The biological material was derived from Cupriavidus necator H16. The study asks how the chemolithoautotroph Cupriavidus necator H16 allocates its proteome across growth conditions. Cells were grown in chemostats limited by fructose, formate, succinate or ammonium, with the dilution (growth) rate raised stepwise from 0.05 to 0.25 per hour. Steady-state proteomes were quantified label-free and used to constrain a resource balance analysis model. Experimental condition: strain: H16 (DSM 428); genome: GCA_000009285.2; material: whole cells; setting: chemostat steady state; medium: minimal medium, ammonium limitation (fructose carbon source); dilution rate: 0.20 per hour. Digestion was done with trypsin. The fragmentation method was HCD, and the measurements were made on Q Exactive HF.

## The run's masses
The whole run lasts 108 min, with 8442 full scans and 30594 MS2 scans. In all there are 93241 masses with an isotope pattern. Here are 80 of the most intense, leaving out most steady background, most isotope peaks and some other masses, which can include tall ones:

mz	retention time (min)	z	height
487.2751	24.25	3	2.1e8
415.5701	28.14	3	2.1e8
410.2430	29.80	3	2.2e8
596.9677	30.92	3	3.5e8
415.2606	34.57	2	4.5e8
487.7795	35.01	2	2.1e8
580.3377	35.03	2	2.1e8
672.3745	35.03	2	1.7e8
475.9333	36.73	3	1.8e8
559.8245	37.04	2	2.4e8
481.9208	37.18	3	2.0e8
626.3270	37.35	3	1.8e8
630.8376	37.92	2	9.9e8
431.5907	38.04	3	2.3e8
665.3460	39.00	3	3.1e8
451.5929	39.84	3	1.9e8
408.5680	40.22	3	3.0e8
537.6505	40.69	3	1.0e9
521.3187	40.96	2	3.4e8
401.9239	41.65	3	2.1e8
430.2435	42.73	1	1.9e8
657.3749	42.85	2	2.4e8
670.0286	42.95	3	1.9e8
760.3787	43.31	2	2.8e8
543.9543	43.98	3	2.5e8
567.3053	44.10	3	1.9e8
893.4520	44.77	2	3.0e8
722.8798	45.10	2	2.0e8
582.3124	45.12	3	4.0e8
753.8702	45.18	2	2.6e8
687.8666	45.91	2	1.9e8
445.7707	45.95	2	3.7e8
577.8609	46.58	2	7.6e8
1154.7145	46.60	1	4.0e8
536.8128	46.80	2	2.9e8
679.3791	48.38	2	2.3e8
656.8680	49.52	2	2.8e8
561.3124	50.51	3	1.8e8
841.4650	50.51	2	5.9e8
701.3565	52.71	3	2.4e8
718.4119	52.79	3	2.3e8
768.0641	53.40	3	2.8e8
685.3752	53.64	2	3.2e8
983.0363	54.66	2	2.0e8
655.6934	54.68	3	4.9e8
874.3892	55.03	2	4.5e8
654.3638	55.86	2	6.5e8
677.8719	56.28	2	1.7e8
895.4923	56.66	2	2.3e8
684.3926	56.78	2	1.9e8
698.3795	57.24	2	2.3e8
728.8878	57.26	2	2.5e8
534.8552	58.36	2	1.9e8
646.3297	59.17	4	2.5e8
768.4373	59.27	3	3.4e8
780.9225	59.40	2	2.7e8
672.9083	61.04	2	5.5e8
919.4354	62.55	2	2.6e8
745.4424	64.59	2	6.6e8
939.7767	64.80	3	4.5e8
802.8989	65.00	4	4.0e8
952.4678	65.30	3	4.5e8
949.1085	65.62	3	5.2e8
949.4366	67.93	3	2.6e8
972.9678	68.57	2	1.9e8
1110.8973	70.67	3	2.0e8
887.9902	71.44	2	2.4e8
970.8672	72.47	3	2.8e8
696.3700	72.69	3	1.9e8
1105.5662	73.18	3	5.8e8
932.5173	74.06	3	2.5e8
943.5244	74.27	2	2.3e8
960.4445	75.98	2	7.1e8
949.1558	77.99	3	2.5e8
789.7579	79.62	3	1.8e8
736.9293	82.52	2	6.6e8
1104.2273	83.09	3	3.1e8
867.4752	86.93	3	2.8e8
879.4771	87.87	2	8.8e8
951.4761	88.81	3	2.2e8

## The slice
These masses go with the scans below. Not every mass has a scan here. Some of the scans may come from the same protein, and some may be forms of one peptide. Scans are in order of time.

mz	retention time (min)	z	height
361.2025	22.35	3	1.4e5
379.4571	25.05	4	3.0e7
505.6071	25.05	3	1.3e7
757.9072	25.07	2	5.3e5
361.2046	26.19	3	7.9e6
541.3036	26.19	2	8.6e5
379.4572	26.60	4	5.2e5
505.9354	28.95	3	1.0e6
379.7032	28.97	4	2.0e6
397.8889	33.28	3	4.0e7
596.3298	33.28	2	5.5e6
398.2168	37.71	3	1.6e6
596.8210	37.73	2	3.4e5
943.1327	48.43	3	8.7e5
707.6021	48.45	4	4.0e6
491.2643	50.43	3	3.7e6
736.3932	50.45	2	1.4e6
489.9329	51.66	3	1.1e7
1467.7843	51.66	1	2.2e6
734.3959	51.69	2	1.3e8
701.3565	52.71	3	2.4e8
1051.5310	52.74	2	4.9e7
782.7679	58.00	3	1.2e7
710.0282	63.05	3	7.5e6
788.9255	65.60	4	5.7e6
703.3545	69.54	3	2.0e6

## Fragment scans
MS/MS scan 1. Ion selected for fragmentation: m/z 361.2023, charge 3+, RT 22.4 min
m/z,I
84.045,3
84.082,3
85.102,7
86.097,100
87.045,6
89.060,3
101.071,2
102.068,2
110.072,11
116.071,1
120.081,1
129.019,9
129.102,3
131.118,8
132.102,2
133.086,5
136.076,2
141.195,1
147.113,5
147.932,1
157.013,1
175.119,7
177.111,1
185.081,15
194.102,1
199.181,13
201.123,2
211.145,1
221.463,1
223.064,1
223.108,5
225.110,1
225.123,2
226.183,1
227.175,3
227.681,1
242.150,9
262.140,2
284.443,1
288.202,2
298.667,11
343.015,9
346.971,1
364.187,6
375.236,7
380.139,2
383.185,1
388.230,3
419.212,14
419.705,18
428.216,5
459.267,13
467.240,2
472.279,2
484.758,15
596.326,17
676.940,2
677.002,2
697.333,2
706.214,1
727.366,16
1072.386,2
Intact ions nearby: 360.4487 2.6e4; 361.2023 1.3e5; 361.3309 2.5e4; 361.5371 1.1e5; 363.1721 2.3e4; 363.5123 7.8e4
Proposed peptide: ILQMHANVR
Probability correct: 99%
Could also be: n/a
From: a variant or close relative of Elongation factor G (fusA, Q0K611)
What each peak is:
  84.045 Q-NH3 immonium
  86.097 L/I immonium
  101.071 Q immonium
  110.072 H immonium
  175.119 y1
  199.181 a2
  227.175 b2
  242.150 int(LQ)
  298.667 y5 2+
  364.187 y6 2+
  388.230 y3
  419.705 y7-NH3 2+
  428.216 y7 2+
  459.267 y4
  484.758 y8 2+
  596.326 y5
  727.366 y6

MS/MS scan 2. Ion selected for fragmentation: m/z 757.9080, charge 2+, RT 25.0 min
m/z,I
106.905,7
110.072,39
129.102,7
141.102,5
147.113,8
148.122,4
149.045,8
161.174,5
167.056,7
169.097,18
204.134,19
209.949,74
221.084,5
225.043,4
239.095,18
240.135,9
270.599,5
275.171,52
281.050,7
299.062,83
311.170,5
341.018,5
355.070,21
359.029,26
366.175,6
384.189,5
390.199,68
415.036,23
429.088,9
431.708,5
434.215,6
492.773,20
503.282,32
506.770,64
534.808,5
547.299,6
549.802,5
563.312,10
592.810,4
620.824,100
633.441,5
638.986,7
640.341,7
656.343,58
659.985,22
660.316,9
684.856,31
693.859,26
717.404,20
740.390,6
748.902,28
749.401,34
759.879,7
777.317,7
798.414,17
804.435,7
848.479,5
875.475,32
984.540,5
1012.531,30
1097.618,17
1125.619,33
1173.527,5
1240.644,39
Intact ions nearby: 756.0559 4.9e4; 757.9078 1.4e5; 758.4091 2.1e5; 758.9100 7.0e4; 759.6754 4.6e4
Proposed peptide: YRNIGISAHIDAGK
Probability correct: 99%
Could also be: n/a
From: Elongation factor G (fusA, Q0K611)
What each peak is:
  110.072 H immonium
  129.102 y1-H2O
  147.113 y1
  204.134 y2
  275.171 y3
  366.175 int(HID)
  390.199 y4
  434.215 b3
  503.282 y5
  506.770 b9 2+
  547.299 b4
  563.312 b10 2+
  620.824 b11 2+
  640.341 y6
  656.343 b12 2+
  684.856 b13 2+
  717.404 b6
  748.902 parent-H2O 2+
  749.401 parent-NH3 2+
  798.414 y8
  804.435 b7
  875.475 b8
  984.540 a9
  1012.531 b9
  1097.618 a10
  1125.619 b10
  1240.644 b11

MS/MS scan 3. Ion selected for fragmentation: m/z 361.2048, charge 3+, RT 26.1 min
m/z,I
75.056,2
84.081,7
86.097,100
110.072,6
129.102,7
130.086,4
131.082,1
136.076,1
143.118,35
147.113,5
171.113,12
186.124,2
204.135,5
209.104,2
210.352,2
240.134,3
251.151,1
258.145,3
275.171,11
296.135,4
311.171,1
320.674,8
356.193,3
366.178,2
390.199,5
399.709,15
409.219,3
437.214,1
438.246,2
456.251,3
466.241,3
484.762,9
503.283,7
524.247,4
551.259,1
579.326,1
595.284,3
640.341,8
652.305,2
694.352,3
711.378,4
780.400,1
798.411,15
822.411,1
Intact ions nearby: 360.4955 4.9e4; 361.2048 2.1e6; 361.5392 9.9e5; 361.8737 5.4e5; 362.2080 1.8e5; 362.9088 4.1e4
Against scan 2, this peptide measures about 433.21 Da lighter. Recurring here: that scan's y1, y2, y3, y4, y5, y6 and y8. Moved by the same mass: scan 2's b9 to 579.326 (b6 here).
Proposed peptide: IGISAHIDAGK
Probability correct: 99%
Could also be: n/a
From: Elongation factor G (fusA, Q0K611)
What each peak is:
  84.081 K-NH3 immonium
  86.097 L/I immonium
  110.072 H immonium
  129.102 y1-H2O
  130.086 y1-NH3
  143.118 a2
  147.113 y1
  171.113 b2
  186.124 y2-H2O
  204.135 y2
  209.104 int(AH)
  251.151 int(HI)
  258.145 y3-NH3
  275.171 y3
  296.135 int(SAH)
  320.674 y6 2+
  356.193 y7 2+
  366.178 int(HID)
  390.199 y4
  399.709 y8 2+
  409.219 int(ISAH)
  437.214 int(AHID)
  456.251 y9 2+
  484.762 y10 2+
  503.283 y5
  579.326 b6
  640.341 y6
  694.352 y7-NH3
  711.378 y7
  780.400 y8-H2O
  798.411 y8

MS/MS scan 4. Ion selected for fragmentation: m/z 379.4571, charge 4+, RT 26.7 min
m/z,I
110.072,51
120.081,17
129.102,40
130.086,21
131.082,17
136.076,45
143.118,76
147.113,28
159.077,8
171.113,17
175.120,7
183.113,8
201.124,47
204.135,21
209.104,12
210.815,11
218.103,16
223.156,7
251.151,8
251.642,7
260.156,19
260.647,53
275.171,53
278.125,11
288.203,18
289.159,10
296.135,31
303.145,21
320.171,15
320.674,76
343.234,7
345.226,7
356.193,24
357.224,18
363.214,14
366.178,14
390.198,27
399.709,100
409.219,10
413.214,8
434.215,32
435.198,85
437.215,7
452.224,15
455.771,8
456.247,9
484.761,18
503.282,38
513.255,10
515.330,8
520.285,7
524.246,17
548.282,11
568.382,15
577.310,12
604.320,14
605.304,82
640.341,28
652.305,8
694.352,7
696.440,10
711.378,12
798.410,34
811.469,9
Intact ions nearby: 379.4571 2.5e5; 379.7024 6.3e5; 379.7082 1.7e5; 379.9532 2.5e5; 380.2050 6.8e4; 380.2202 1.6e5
Same neutral mass as scan 2, in a different charge state, but 2 min later. The peaks in common include scan 2's b3, y1, y2, y3, y4, y5, y6 and y8.
Proposed peptide: YRNIGISAHIDAGK
Probability correct: 99%
Could also be: n/a
From: Elongation factor G (fusA, Q0K611)
What each peak is:
  110.072 H immonium
  129.102 y1-H2O
  130.086 y1-NH3
  131.082 int(SA-CO)
  136.076 Y immonium
  143.118 int(IG-CO)
  147.113 y1
  159.077 int(SA)
  171.113 int(IG)
  183.113 int(IS-H2O)
  201.124 int(IS)
  204.135 y2
  209.104 int(AH)
  223.156 int(HI-CO)
  251.151 int(HI)
  275.171 y3
  278.125 int(SAH-H2O)
  296.135 int(SAH)
  303.145 b2-NH3
  320.171 b2
  320.674 y6 2+
  356.193 y7 2+
  366.178 int(HID)
  390.198 y4
  399.709 y8 2+
  409.219 int(ISAH)
  434.215 b3
  437.215 int(AHID)
  456.247 y9 2+
  484.761 y10 2+
  503.282 y5
  604.320 b5
  640.341 y6
  694.352 y7-NH3
  711.378 y7
  798.410 y8
Likely co-fragmented peptide: DLVDGAPKPVK, charge 3, m/z 380.22; its peaks: y3 343.234, y5 568.382, y7 696.440, y8 811.469

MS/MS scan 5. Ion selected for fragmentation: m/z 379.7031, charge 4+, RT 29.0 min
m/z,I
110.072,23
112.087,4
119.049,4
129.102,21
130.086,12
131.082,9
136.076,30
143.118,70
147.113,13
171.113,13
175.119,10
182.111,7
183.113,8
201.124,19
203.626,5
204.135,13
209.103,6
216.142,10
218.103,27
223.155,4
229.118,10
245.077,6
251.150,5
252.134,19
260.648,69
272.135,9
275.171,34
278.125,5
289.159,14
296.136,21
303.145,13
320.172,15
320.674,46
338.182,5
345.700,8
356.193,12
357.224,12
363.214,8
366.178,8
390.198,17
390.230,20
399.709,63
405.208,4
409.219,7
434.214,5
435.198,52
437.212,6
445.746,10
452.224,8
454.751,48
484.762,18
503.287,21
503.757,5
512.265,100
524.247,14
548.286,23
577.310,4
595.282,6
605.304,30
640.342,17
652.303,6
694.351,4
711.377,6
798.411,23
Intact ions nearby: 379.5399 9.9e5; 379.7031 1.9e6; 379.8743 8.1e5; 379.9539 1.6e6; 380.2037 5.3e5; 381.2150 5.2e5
Compared with scan 2, the neutral mass is about 0.98 Da heavier. Recurring here: scan 2's y1, y2, y3, y4, y5, y6 and y8. Shifted by that mass: scan 2's b3 to 435.198, b4 to 548.286.
Proposed peptide: YRN(deam)IGISAHIDAGK
Probability correct: 98%
Could also be: n/a
From: Elongation factor G (fusA, Q0K611)
What each peak is:
  110.072 H immonium
  112.087 R-NH3 immonium
  129.102 y1-H2O
  130.086 y1-NH3
  136.076 Y immonium
  143.118 int(IG-CO)
  147.113 y1
  171.113 int(IG)
  183.113 int(IS-H2O)
  201.124 int(IS)
  204.135 y2
  209.103 int(AH)
  218.103 b3 2+
  223.155 int(HI-CO)
  229.118 int(N(deam)I)
  251.150 int(HI)
  272.135 int(RN(deam))
  275.171 y3
  278.125 int(SAH-H2O)
  296.136 int(SAH)
  303.145 b2-NH3
  320.172 b2
  320.674 y6 2+
  356.193 y7 2+
  366.178 int(HID)
  390.198 y4
  399.709 y8 2+
  409.219 int(ISAH)
  435.198 b3
  437.212 int(AHID)
  484.762 y10 2+
  503.287 y5
  548.286 b4
  577.310 a5
  605.304 b5
  640.342 y6
  694.351 y7-NH3
  711.377 y7
  798.411 y8

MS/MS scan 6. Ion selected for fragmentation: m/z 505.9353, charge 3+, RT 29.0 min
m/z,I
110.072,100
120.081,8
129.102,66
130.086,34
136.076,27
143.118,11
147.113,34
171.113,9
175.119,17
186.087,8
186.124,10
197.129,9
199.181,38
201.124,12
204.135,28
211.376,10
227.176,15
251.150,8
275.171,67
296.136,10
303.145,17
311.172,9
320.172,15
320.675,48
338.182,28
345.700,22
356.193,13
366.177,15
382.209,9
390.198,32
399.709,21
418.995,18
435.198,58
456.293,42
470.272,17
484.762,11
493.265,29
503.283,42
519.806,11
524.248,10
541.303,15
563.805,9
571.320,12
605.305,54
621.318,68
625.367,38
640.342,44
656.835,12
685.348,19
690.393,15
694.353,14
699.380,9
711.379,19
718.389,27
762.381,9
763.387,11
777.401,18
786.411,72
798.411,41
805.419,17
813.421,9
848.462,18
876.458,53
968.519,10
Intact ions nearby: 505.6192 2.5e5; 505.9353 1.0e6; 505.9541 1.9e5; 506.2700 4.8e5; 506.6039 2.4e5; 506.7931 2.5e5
The same neutral mass as scan 5, at another charge and at about the same time. Shared peaks include scan 5's y5, y6, y6 2+, y7, y7 2+, y8, y8 2+ and y10 2+.
Proposed peptide: YRN(deam)IGISAHIDAGK
Probability correct: 99%
Could also be: n/a
From: Elongation factor G (fusA, Q0K611)
What each peak is:
  110.072 H immonium
  129.102 y1-H2O
  130.086 y1-NH3
  136.076 Y immonium
  143.118 int(IG-CO)
  147.113 y1
  171.113 int(IG)
  186.124 y2-H2O
  201.124 int(IS)
  204.135 y2
  251.150 int(HI)
  275.171 y3
  296.136 int(SAH)
  303.145 b2-NH3
  320.172 b2
  320.675 y6 2+
  356.193 y7 2+
  366.177 int(HID)
  390.198 y4
  399.709 y8 2+
  435.198 b3
  484.762 y10 2+
  503.283 y5
  541.303 y11 2+
  563.805 b10 2+
  605.305 b5
  621.318 b11 2+
  640.342 y6
  656.835 b12 2+
  685.348 b13 2+
  690.393 a6
  694.353 y7-NH3
  711.379 y7
  718.389 b6
  798.411 y8
  805.419 b7
  848.462 a8
  876.458 b8
  968.519 y10

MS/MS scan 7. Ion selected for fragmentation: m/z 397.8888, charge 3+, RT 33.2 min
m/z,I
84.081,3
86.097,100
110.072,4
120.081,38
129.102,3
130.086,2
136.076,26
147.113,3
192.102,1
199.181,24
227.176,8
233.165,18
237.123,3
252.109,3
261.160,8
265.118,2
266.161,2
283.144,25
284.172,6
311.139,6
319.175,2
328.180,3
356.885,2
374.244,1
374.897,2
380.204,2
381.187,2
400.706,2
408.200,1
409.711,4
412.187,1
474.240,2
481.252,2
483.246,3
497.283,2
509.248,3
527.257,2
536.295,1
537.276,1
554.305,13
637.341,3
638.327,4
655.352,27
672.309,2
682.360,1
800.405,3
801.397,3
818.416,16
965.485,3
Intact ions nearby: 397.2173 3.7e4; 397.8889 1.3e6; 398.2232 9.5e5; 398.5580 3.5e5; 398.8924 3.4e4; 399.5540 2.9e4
Proposed peptide: ILFYTGVNHK
Probability correct: 99%
Could also be: n/a
From: Elongation factor G (fusA, Q0K611)
What each peak is:
  84.081 K-NH3 immonium
  86.097 L/I immonium
  110.072 H immonium
  120.081 F immonium
  129.102 y1-H2O
  130.086 y1-NH3
  136.076 Y immonium
  147.113 y1
  199.181 a2
  227.176 b2
  233.165 int(LF-CO)
  237.123 int(YT-CO)
  252.109 int(NH)
  261.160 int(LF)
  265.118 int(YT)
  266.161 y2-H2O
  283.144 int(FY-CO)
  284.172 y2
  311.139 int(FY)
  319.175 y6-H2O 2+
  328.180 y6 2+
  374.244 b3
  380.204 y3-H2O
  381.187 y3-NH3
  400.706 y7-H2O 2+
  408.200 int(GVNH)
  409.711 y7 2+
  412.187 int(FYT)
  474.240 y8-H2O 2+
  483.246 y8 2+
  497.283 y4
  537.276 y5-NH3
  554.305 y5
  637.341 y6-H2O
  638.327 y6-NH3
  655.352 y6
  800.405 y7-H2O
  801.397 y7-NH3
  818.416 y7
  965.485 y8

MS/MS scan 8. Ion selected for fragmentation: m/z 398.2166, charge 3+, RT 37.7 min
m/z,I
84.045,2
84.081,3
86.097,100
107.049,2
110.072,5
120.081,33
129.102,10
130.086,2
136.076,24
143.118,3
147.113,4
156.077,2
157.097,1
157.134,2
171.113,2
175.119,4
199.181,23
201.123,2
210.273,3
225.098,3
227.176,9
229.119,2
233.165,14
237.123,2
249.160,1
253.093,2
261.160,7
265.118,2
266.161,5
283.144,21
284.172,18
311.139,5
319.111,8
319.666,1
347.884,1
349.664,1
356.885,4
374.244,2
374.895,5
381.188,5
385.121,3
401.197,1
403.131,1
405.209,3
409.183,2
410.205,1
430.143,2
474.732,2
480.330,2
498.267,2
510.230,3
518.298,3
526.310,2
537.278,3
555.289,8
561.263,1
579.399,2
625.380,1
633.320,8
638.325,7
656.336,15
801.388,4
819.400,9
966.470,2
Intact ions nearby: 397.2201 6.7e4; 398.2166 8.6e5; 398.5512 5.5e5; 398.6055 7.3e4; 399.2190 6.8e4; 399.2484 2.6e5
Relative to scan 7, this peptide measures about 0.98 Da heavier. Shared peaks include scan 7's b2, b3, y1 and y2. Shifted by that mass, divided by the ion's charge: scan 7's y4 to 498.267, y5 to 555.289, y6 to 656.336, y7 to 819.400, y7 2+ to 410.205.
Proposed peptide: ILFYTGVN(deam)HK
Probability correct: 95%
Could also be: n/a
From: Elongation factor G (fusA, Q0K611)
What each peak is:
  84.081 K-NH3 immonium
  86.097 L/I immonium
  110.072 H immonium
  120.081 F immonium
  129.102 y1-H2O
  130.086 y1-NH3
  136.076 Y immonium
  147.113 y1
  157.097 int(GV)
  199.181 a2
  225.098 int(N(deam)H-CO)
  227.176 b2
  233.165 int(LF-CO)
  237.123 int(YT-CO)
  253.093 int(N(deam)H)
  261.160 int(LF)
  265.118 int(YT)
  266.161 y2-H2O
  283.144 int(FY-CO)
  284.172 y2
  311.139 int(FY)
  319.666 y6-H2O 2+
  374.244 b3
  381.188 y3-H2O
  401.197 y7-H2O 2+
  409.183 int(GVN(deam)H)
  410.205 y7 2+
  474.732 y8-H2O 2+
  498.267 y4
  555.289 y5
  638.325 y6-H2O
  656.336 y6
  801.388 y7-H2O
  819.400 y7
  966.470 y8

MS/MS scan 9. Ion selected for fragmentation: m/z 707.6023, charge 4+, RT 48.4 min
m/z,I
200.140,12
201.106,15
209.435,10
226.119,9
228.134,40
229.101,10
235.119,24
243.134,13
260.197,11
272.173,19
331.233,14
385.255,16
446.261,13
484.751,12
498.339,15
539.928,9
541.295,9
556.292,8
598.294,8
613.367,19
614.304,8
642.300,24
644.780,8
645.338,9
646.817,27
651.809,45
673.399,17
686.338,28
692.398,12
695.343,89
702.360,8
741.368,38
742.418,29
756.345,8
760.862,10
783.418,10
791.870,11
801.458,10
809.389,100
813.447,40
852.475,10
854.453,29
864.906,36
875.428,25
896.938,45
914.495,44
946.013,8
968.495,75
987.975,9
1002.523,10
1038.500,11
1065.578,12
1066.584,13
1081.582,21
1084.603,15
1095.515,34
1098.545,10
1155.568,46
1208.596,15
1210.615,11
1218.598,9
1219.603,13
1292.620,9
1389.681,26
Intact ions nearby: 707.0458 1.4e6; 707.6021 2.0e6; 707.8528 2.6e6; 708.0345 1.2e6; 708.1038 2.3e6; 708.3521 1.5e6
Proposed peptide: GQYGHVVLNLEPMPHGGGYEFVDAIK
Probability correct: 99%
Could also be: n/a
From: a variant or close relative of Elongation factor G (fusA, Q0K611)
What each peak is:
  200.140 int(LN-CO)
  201.106 int(PM-CO)
  228.134 int(LN)
  229.101 int(PM)
  235.119 int(PH)
  243.134 int(LE)
  260.197 y2
  331.233 y3
  446.261 y4
  484.751 b9 2+
  539.928 y15 3+
  541.295 b10 2+
  614.304 a6
  642.300 b6
  645.338 b12-H2O 2+
  646.817 y12 2+
  686.338 y13-H2O 2+
  692.398 y6
  695.343 y13 2+
  741.368 b7
  760.862 y14 2+
  809.389 y15 2+
  854.453 b8
  864.906 y16-H2O 2+
  968.495 b9
  1081.582 b10
  1098.545 y10
  1155.568 y11
  1210.615 b11
  1292.620 y12
  1389.681 y13

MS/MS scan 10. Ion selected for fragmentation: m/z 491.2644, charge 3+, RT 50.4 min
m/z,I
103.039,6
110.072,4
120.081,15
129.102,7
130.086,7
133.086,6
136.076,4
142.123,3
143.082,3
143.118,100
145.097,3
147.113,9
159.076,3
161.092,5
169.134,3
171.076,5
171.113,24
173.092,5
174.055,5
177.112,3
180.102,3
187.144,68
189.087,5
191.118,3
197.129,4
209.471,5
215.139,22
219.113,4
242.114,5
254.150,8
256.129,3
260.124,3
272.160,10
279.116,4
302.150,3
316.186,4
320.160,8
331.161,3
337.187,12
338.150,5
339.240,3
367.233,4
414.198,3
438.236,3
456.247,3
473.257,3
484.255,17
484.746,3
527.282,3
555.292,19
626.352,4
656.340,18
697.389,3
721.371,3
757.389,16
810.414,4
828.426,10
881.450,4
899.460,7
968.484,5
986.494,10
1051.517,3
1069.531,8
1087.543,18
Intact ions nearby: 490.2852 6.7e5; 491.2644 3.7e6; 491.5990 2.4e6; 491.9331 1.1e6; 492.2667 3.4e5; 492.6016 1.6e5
Proposed peptide: GITITSAATTAFW(kyn)K
Probability correct: 90%
Could also be: n/a
From: Elongation factor G (fusA, Q0K611)
What each peak is:
  120.081 F immonium
  129.102 y1-H2O
  130.086 y1-NH3
  143.082 int(AA)
  143.118 a2
  145.097 int(AT-CO)
  147.113 y1
  159.076 int(SA)
  161.092 int(TS-CO)
  171.076 int(TS-H2O)
  171.113 b2
  173.092 int(AT)
  187.144 int(IT-CO)
  189.087 int(TS)
  191.118 int(AF-CO)
  197.129 int(IT-H2O)
  215.139 int(IT)
  219.113 int(AF)
  242.114 int(TSA-H2O)
  254.150 b3-H2O
  260.124 int(TSA)
  272.160 b3
  316.186 int(TIT)
  320.160 y2-NH3
  331.161 int(TSAA)
  337.187 y2
  338.150 int(FW(kyn))
  367.233 b4-H2O
  484.255 y3
  484.746 y9-H2O 2+
  555.292 y4
  626.352 b7-H2O
  656.340 y5
  697.389 b8-H2O
  757.389 y6
  810.414 y7-H2O
  828.426 y7
  881.450 y8-H2O
  899.460 y8
  968.484 y9-H2O
  986.494 y9
  1069.531 y10-H2O
  1087.543 y10

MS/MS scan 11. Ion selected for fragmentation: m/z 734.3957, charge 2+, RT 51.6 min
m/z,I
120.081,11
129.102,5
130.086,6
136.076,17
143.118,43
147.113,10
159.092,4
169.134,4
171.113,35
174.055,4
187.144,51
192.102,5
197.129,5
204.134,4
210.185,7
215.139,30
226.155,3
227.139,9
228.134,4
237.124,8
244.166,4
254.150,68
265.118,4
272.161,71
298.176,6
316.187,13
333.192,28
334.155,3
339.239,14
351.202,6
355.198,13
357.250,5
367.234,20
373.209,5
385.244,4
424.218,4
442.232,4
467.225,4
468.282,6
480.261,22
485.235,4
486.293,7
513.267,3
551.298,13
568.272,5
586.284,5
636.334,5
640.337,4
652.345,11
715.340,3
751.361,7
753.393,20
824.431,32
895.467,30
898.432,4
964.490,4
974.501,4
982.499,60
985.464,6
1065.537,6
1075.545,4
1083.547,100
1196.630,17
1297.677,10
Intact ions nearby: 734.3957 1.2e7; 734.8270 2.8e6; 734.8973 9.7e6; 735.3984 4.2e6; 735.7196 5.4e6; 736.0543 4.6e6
Relative to scan 10, this peptide measures about 3.99 Da lighter. The peaks in common include that scan's b2, b3 and y1. Moved by the same mass: that scan's y2 to 333.192, y3 to 480.261, y4 to 551.298, y5 to 652.345, y6 to 753.393.
Proposed peptide: GITITSAATTAFWK
Probability correct: 99%
Could also be: n/a
From: Elongation factor G (fusA, Q0K611)
What each peak is:
  120.081 F immonium
  129.102 y1-H2O
  130.086 y1-NH3
  143.118 a2
  147.113 y1
  159.092 W immonium
  171.113 b2
  187.144 int(IT-CO)
  197.129 int(IT-H2O)
  215.139 int(IT)
  244.166 a3
  254.150 b3-H2O
  272.161 b3
  298.176 int(TIT-H2O)
  316.187 int(TIT)
  333.192 y2
  334.155 int(FW)
  357.250 a4
  367.234 b4-H2O
  373.209 int(ITSA)
  385.244 b4
  468.282 b5-H2O
  480.261 y3
  486.293 b5
  551.298 y4
  640.337 y12-H2O 2+
  652.345 y5
  753.393 y6
  824.431 y7
  895.467 y8
  964.490 y9-H2O
  982.499 y9
  1065.537 y10-H2O
  1083.547 y10
  1196.630 y11
  1297.677 y12

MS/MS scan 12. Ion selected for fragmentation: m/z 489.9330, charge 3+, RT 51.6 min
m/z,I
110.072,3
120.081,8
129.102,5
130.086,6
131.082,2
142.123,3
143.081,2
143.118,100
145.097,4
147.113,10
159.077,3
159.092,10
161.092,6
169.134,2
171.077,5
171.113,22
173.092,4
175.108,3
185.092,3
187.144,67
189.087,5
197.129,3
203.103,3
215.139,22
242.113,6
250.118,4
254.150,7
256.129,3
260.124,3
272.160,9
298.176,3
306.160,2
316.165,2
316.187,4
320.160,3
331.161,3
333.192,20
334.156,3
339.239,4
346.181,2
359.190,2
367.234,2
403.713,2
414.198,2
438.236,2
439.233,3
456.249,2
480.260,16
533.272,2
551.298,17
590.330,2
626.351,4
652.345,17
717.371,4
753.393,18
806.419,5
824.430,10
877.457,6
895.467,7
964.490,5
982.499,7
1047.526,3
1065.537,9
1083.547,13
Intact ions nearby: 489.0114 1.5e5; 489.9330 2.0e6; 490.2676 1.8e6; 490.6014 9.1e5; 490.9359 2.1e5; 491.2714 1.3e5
The same neutral mass as scan 11, at another charge and at about the same time. Shared peaks include that scan's y3, y4, y5, y6, y7, y8, y9 and y10.
Proposed peptide: GITITSAATTAFWK
Probability correct: 99%
Could also be: n/a
From: Elongation factor G (fusA, Q0K611)
What each peak is:
  120.081 F immonium
  129.102 y1-H2O
  130.086 y1-NH3
  131.082 int(SA-CO)
  143.081 int(AA)
  143.118 a2
  145.097 int(AT-CO)
  147.113 y1
  159.077 int(SA)
  159.092 W immonium
  161.092 int(TS-CO)
  171.077 int(TS-H2O)
  171.113 b2
  173.092 int(AT)
  175.108 int(TT-CO)
  185.092 int(TT-H2O)
  187.144 int(IT-CO)
  189.087 int(TS)
  197.129 int(IT-H2O)
  203.103 int(TT)
  215.139 int(IT)
  242.113 int(TSA-H2O)
  254.150 b3-H2O
  260.124 int(TSA)
  272.160 b3
  298.176 int(TIT-H2O)
  306.160 int(FW-CO)
  316.165 y2-NH3
  316.187 int(TIT)
  320.160 int(TAF)
  331.161 int(TSAA)
  333.192 y2
  334.156 int(FW)
  367.234 b4-H2O
  403.713 y7-H2O 2+
  439.233 y8-H2O 2+
  480.260 y3
  533.272 y10-H2O 2+
  551.298 y4
  626.351 b7-H2O
  652.345 y5
  753.393 y6
  806.419 y7-H2O
  824.430 y7
  877.457 y8-H2O
  895.467 y8
  964.490 y9-H2O
  982.499 y9
  1065.537 y10-H2O
  1083.547 y10

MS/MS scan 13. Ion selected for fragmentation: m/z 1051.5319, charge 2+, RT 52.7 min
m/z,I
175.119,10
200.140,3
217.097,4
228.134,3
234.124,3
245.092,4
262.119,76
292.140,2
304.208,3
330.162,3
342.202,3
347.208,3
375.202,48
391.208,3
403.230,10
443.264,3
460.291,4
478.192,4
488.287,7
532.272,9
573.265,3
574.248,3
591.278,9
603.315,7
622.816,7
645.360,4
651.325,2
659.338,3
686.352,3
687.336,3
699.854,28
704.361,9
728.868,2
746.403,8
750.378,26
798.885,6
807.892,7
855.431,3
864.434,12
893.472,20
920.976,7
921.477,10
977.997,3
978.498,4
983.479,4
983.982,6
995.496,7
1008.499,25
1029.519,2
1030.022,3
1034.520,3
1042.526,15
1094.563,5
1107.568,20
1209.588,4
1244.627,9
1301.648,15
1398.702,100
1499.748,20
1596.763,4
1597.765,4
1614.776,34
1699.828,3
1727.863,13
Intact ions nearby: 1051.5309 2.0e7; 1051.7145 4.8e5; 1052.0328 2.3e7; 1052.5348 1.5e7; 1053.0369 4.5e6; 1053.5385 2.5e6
Proposed peptide: FNIIDTPGHVDFTIEVER
Probability correct: 99%
Could also be: n/a
From: Elongation factor G (fusA, Q0K611)
What each peak is:
  175.119 y1
  200.140 int(NI-CO)
  228.134 int(NI)
  234.124 a2
  245.092 b2-NH3
  262.119 b2
  292.140 int(PGH)
  342.202 int(IID)
  347.208 a3
  375.202 b3
  391.208 int(PGHV)
  403.230 y3
  460.291 a4
  488.287 b4
  532.272 y4
  603.315 b5
  622.816 y10 2+
  645.360 y5
  651.325 y11 2+
  686.352 b6-H2O
  687.336 b6-NH3
  699.854 y12 2+
  704.361 b6
  746.403 y6
  750.378 y13 2+
  798.885 y14-H2O 2+
  807.892 y14 2+
  855.431 y15-H2O 2+
  864.434 y15 2+
  893.472 y7
  920.976 y16 2+
  921.477 y16 2+ isotope
  977.997 y17 2+
  978.498 y17 2+ isotope
  995.496 b9
  1008.499 y8
  1042.526 parent-H2O 2+
  1094.563 b10
  1107.568 y9
  1209.588 b11
  1244.627 y10
  1301.648 y11
  1398.702 y12
  1499.748 y13
  1596.763 y14-H2O
  1597.765 y14-H2O isotope
  1614.776 y14
  1699.828 b15
  1727.863 y15

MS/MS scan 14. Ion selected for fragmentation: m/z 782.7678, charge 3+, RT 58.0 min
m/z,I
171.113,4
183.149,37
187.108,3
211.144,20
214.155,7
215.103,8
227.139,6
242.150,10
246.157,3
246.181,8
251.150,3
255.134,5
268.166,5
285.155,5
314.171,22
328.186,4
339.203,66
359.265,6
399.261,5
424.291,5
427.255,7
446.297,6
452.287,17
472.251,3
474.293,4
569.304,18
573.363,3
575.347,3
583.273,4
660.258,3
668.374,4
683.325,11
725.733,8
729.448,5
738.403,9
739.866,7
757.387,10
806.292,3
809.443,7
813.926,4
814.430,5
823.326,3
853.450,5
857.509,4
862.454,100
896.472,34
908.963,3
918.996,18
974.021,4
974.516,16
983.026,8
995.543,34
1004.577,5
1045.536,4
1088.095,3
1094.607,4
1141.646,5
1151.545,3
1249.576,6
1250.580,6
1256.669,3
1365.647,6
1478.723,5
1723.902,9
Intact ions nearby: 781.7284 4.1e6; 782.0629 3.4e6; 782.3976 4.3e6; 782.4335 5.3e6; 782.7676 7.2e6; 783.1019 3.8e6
Proposed peptide: AVPIQIPLGAEDHFQGVVDLVK selected as M+1
Probability correct: 99%
Could also be: n/a
From: a variant or close relative of Elongation factor G (fusA, Q0K611)
What each peak is:
  171.113 b2
  242.150 int(LGA)
  246.181 y2
  268.166 b3
  285.155 int(QGV)
  314.171 int(VVD)
  328.186 int(VDL)
  339.203 int(PIQ)
  359.265 y3
  427.255 int(VVDL)
  452.287 int(PIQI)
  474.293 y4
  573.363 y5
  583.273 int(PLGAED)
  725.733 y20 3+
  729.448 y7
  757.387 y14 2+
  813.926 y15 2+
  814.430 y15 2+ isotope
  853.450 y16-H2O 2+
  857.509 y8
  862.454 y16 2+
  918.996 y17 2+
  974.021 y18-H2O 2+
  974.516 y18-NH3 2+
  983.026 y18 2+
  1004.577 y9
  1088.095 y20 2+
  1141.646 y10
  1256.669 y11
  1723.902 y16

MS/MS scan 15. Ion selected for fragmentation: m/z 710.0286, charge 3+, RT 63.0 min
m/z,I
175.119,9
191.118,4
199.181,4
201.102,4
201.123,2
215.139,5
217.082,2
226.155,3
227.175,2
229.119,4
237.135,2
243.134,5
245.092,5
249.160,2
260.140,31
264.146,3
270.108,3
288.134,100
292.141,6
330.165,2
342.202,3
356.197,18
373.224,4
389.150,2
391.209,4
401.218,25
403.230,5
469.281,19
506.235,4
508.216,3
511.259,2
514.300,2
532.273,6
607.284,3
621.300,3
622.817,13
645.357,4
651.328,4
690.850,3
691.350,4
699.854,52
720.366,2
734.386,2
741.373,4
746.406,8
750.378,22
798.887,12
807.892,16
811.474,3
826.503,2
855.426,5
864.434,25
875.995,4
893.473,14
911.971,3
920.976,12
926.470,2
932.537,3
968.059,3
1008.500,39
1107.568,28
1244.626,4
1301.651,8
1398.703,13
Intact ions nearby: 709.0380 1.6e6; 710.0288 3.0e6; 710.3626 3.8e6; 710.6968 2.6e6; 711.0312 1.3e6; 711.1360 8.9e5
Against scan 13, the neutral mass is about 26.01 Da heavier. Shared peaks include that scan's y11, y11 2+, y12, y12 2+, y13 2+, y14 2+, y15 2+ and y16 2+. Shifted by that mass: that scan's b2 to 288.134, b3 to 401.218, b4 to 514.300.
Proposed peptide: (+26)-FNIIDTPGHVDFTIEVER
Probability correct: 80%
Could also be: n/a
From: Elongation factor G (fusA, Q0K611), if the peptide is right
What each peak is:
  175.119 y1
  199.181 int(II-CO)
  201.123 int(ID-CO)
  215.139 int(TI)
  217.082 int(DT)
  227.175 int(II)
  229.119 int(ID)
  237.135 int(HV)
  243.134 int(IE)
  260.140 a2
  288.134 b2
  292.141 int(PGH)
  330.165 int(IDT)
  342.202 int(IID)
  373.224 a3
  391.209 int(PGHV)
  401.218 b3
  403.230 y3
  506.235 int(PGHVD)
  511.259 b9 2+
  514.300 b4
  532.273 y4
  622.817 y10 2+
  645.357 y5
  651.328 y11 2+
  690.850 y12-H2O 2+
  691.350 y12-H2O 2+ isotope
  699.854 y12 2+
  741.373 y13-H2O 2+
  746.406 y6
  750.378 y13 2+
  798.887 y14-H2O 2+
  807.892 y14 2+
  855.426 y15-H2O 2+
  864.434 y15 2+
  893.473 y7
  911.971 y16-H2O 2+
  920.976 y16 2+
  1008.500 y8
  1107.568 y9
  1244.626 y10
  1301.651 y11
  1398.703 y12

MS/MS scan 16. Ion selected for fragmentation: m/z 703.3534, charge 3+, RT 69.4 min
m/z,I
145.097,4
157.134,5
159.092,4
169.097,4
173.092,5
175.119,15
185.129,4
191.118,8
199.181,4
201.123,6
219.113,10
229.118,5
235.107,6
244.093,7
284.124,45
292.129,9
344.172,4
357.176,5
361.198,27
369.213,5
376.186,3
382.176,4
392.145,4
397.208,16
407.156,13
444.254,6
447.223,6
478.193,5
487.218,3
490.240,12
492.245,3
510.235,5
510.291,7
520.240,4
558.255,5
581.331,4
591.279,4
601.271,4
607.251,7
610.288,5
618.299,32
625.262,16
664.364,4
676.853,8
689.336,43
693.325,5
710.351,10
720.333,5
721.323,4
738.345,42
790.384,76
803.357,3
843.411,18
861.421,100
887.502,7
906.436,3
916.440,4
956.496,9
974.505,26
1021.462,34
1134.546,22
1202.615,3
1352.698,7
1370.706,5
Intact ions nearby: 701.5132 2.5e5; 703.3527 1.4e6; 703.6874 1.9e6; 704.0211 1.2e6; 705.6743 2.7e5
Proposed peptide: FAYQDIPADLLATAQEWR
Probability correct: 99%
Could also be: n/a
From: a variant or close relative of Elongation factor G (fusA, Q0K611)
What each peak is:
  145.097 int(AT-CO)
  157.134 int(LA-CO)
  159.092 W immonium
  169.097 int(PA)
  173.092 int(AT)
  175.119 y1
  185.129 int(LA)
  191.118 a2
  201.123 int(DI-CO)
  219.113 b2
  229.118 int(DI)
  235.107 int(AY)
  244.093 int(QD)
  284.124 int(PAD)
  292.129 int(YQ)
  344.172 y2-NH3
  357.176 int(QDI)
  361.198 y2
  382.176 b3
  397.208 int(DIPA)
  407.156 int(YQD)
  478.193 int(AYQD)
  490.240 y3
  510.235 b4
  510.291 int(PADLL)
  520.240 int(YQDI)
  581.331 int(PADLLA)
  601.271 y4-NH3
  607.251 b5-H2O
  618.299 y4
  625.262 b5
  676.853 y12-H2O 2+
  689.336 y5
  710.351 a6
  720.333 b6-H2O
  721.323 b6-NH3
  738.345 b6
  790.384 y6
  843.411 y7-H2O
  861.421 y7
  906.436 b8
  956.496 y8-H2O
  974.505 y8
  1021.462 b9
  1134.546 b10
  1202.615 y10
  1352.698 y12-H2O
  1370.706 y12

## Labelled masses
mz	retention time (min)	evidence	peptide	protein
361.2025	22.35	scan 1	ILQMHANVR	a variant or close relative of fusA
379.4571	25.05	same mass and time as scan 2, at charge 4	YRNIGISAHIDAGK	fusA
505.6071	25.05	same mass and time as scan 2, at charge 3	YRNIGISAHIDAGK	fusA
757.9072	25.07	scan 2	YRNIGISAHIDAGK	fusA
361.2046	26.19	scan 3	IGISAHIDAGK	fusA
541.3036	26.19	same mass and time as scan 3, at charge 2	IGISAHIDAGK	fusA
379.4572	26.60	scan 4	YRNIGISAHIDAGK	fusA
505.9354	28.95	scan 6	YRN(deam)IGISAHIDAGK	fusA
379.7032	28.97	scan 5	YRN(deam)IGISAHIDAGK	fusA
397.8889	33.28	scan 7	ILFYTGVNHK	fusA
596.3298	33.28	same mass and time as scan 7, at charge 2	ILFYTGVNHK	fusA
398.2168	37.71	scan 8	ILFYTGVN(deam)HK	fusA
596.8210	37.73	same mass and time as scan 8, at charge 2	ILFYTGVN(deam)HK	fusA
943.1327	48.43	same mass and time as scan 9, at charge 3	GQYGHVVLNLEPMPHGGGYEFVDAIK	a variant or close relative of fusA
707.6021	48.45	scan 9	GQYGHVVLNLEPMPHGGGYEFVDAIK	a variant or close relative of fusA
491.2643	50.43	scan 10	GITITSAATTAFW(kyn)K	fusA
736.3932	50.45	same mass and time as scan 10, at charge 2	GITITSAATTAFW(kyn)K	fusA
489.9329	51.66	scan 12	GITITSAATTAFWK	fusA
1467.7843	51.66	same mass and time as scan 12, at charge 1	GITITSAATTAFWK	fusA
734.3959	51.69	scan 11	GITITSAATTAFWK	fusA
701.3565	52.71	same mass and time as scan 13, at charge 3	FNIIDTPGHVDFTIEVER	fusA
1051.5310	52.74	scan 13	FNIIDTPGHVDFTIEVER	fusA
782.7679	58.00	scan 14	AVPIQIPLGAEDHFQGVVDLVK selected as M+1	a variant or close relative of fusA
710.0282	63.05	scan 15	(+26)-FNIIDTPGHVDFTIEVER (uncertain)	fusA, if the peptide is right
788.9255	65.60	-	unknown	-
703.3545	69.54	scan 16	FAYQDIPADLLATAQEWR	a variant or close relative of fusA

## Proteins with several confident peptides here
- Scans 1, 2, 3, 4, 5, 6, 7, 8, 9, 10, 11, 12, 13, 14 and 16: 9 peptides of Elongation factor G (fusA, Q0K611) or of its close relatives. Scan 15 may belong here too.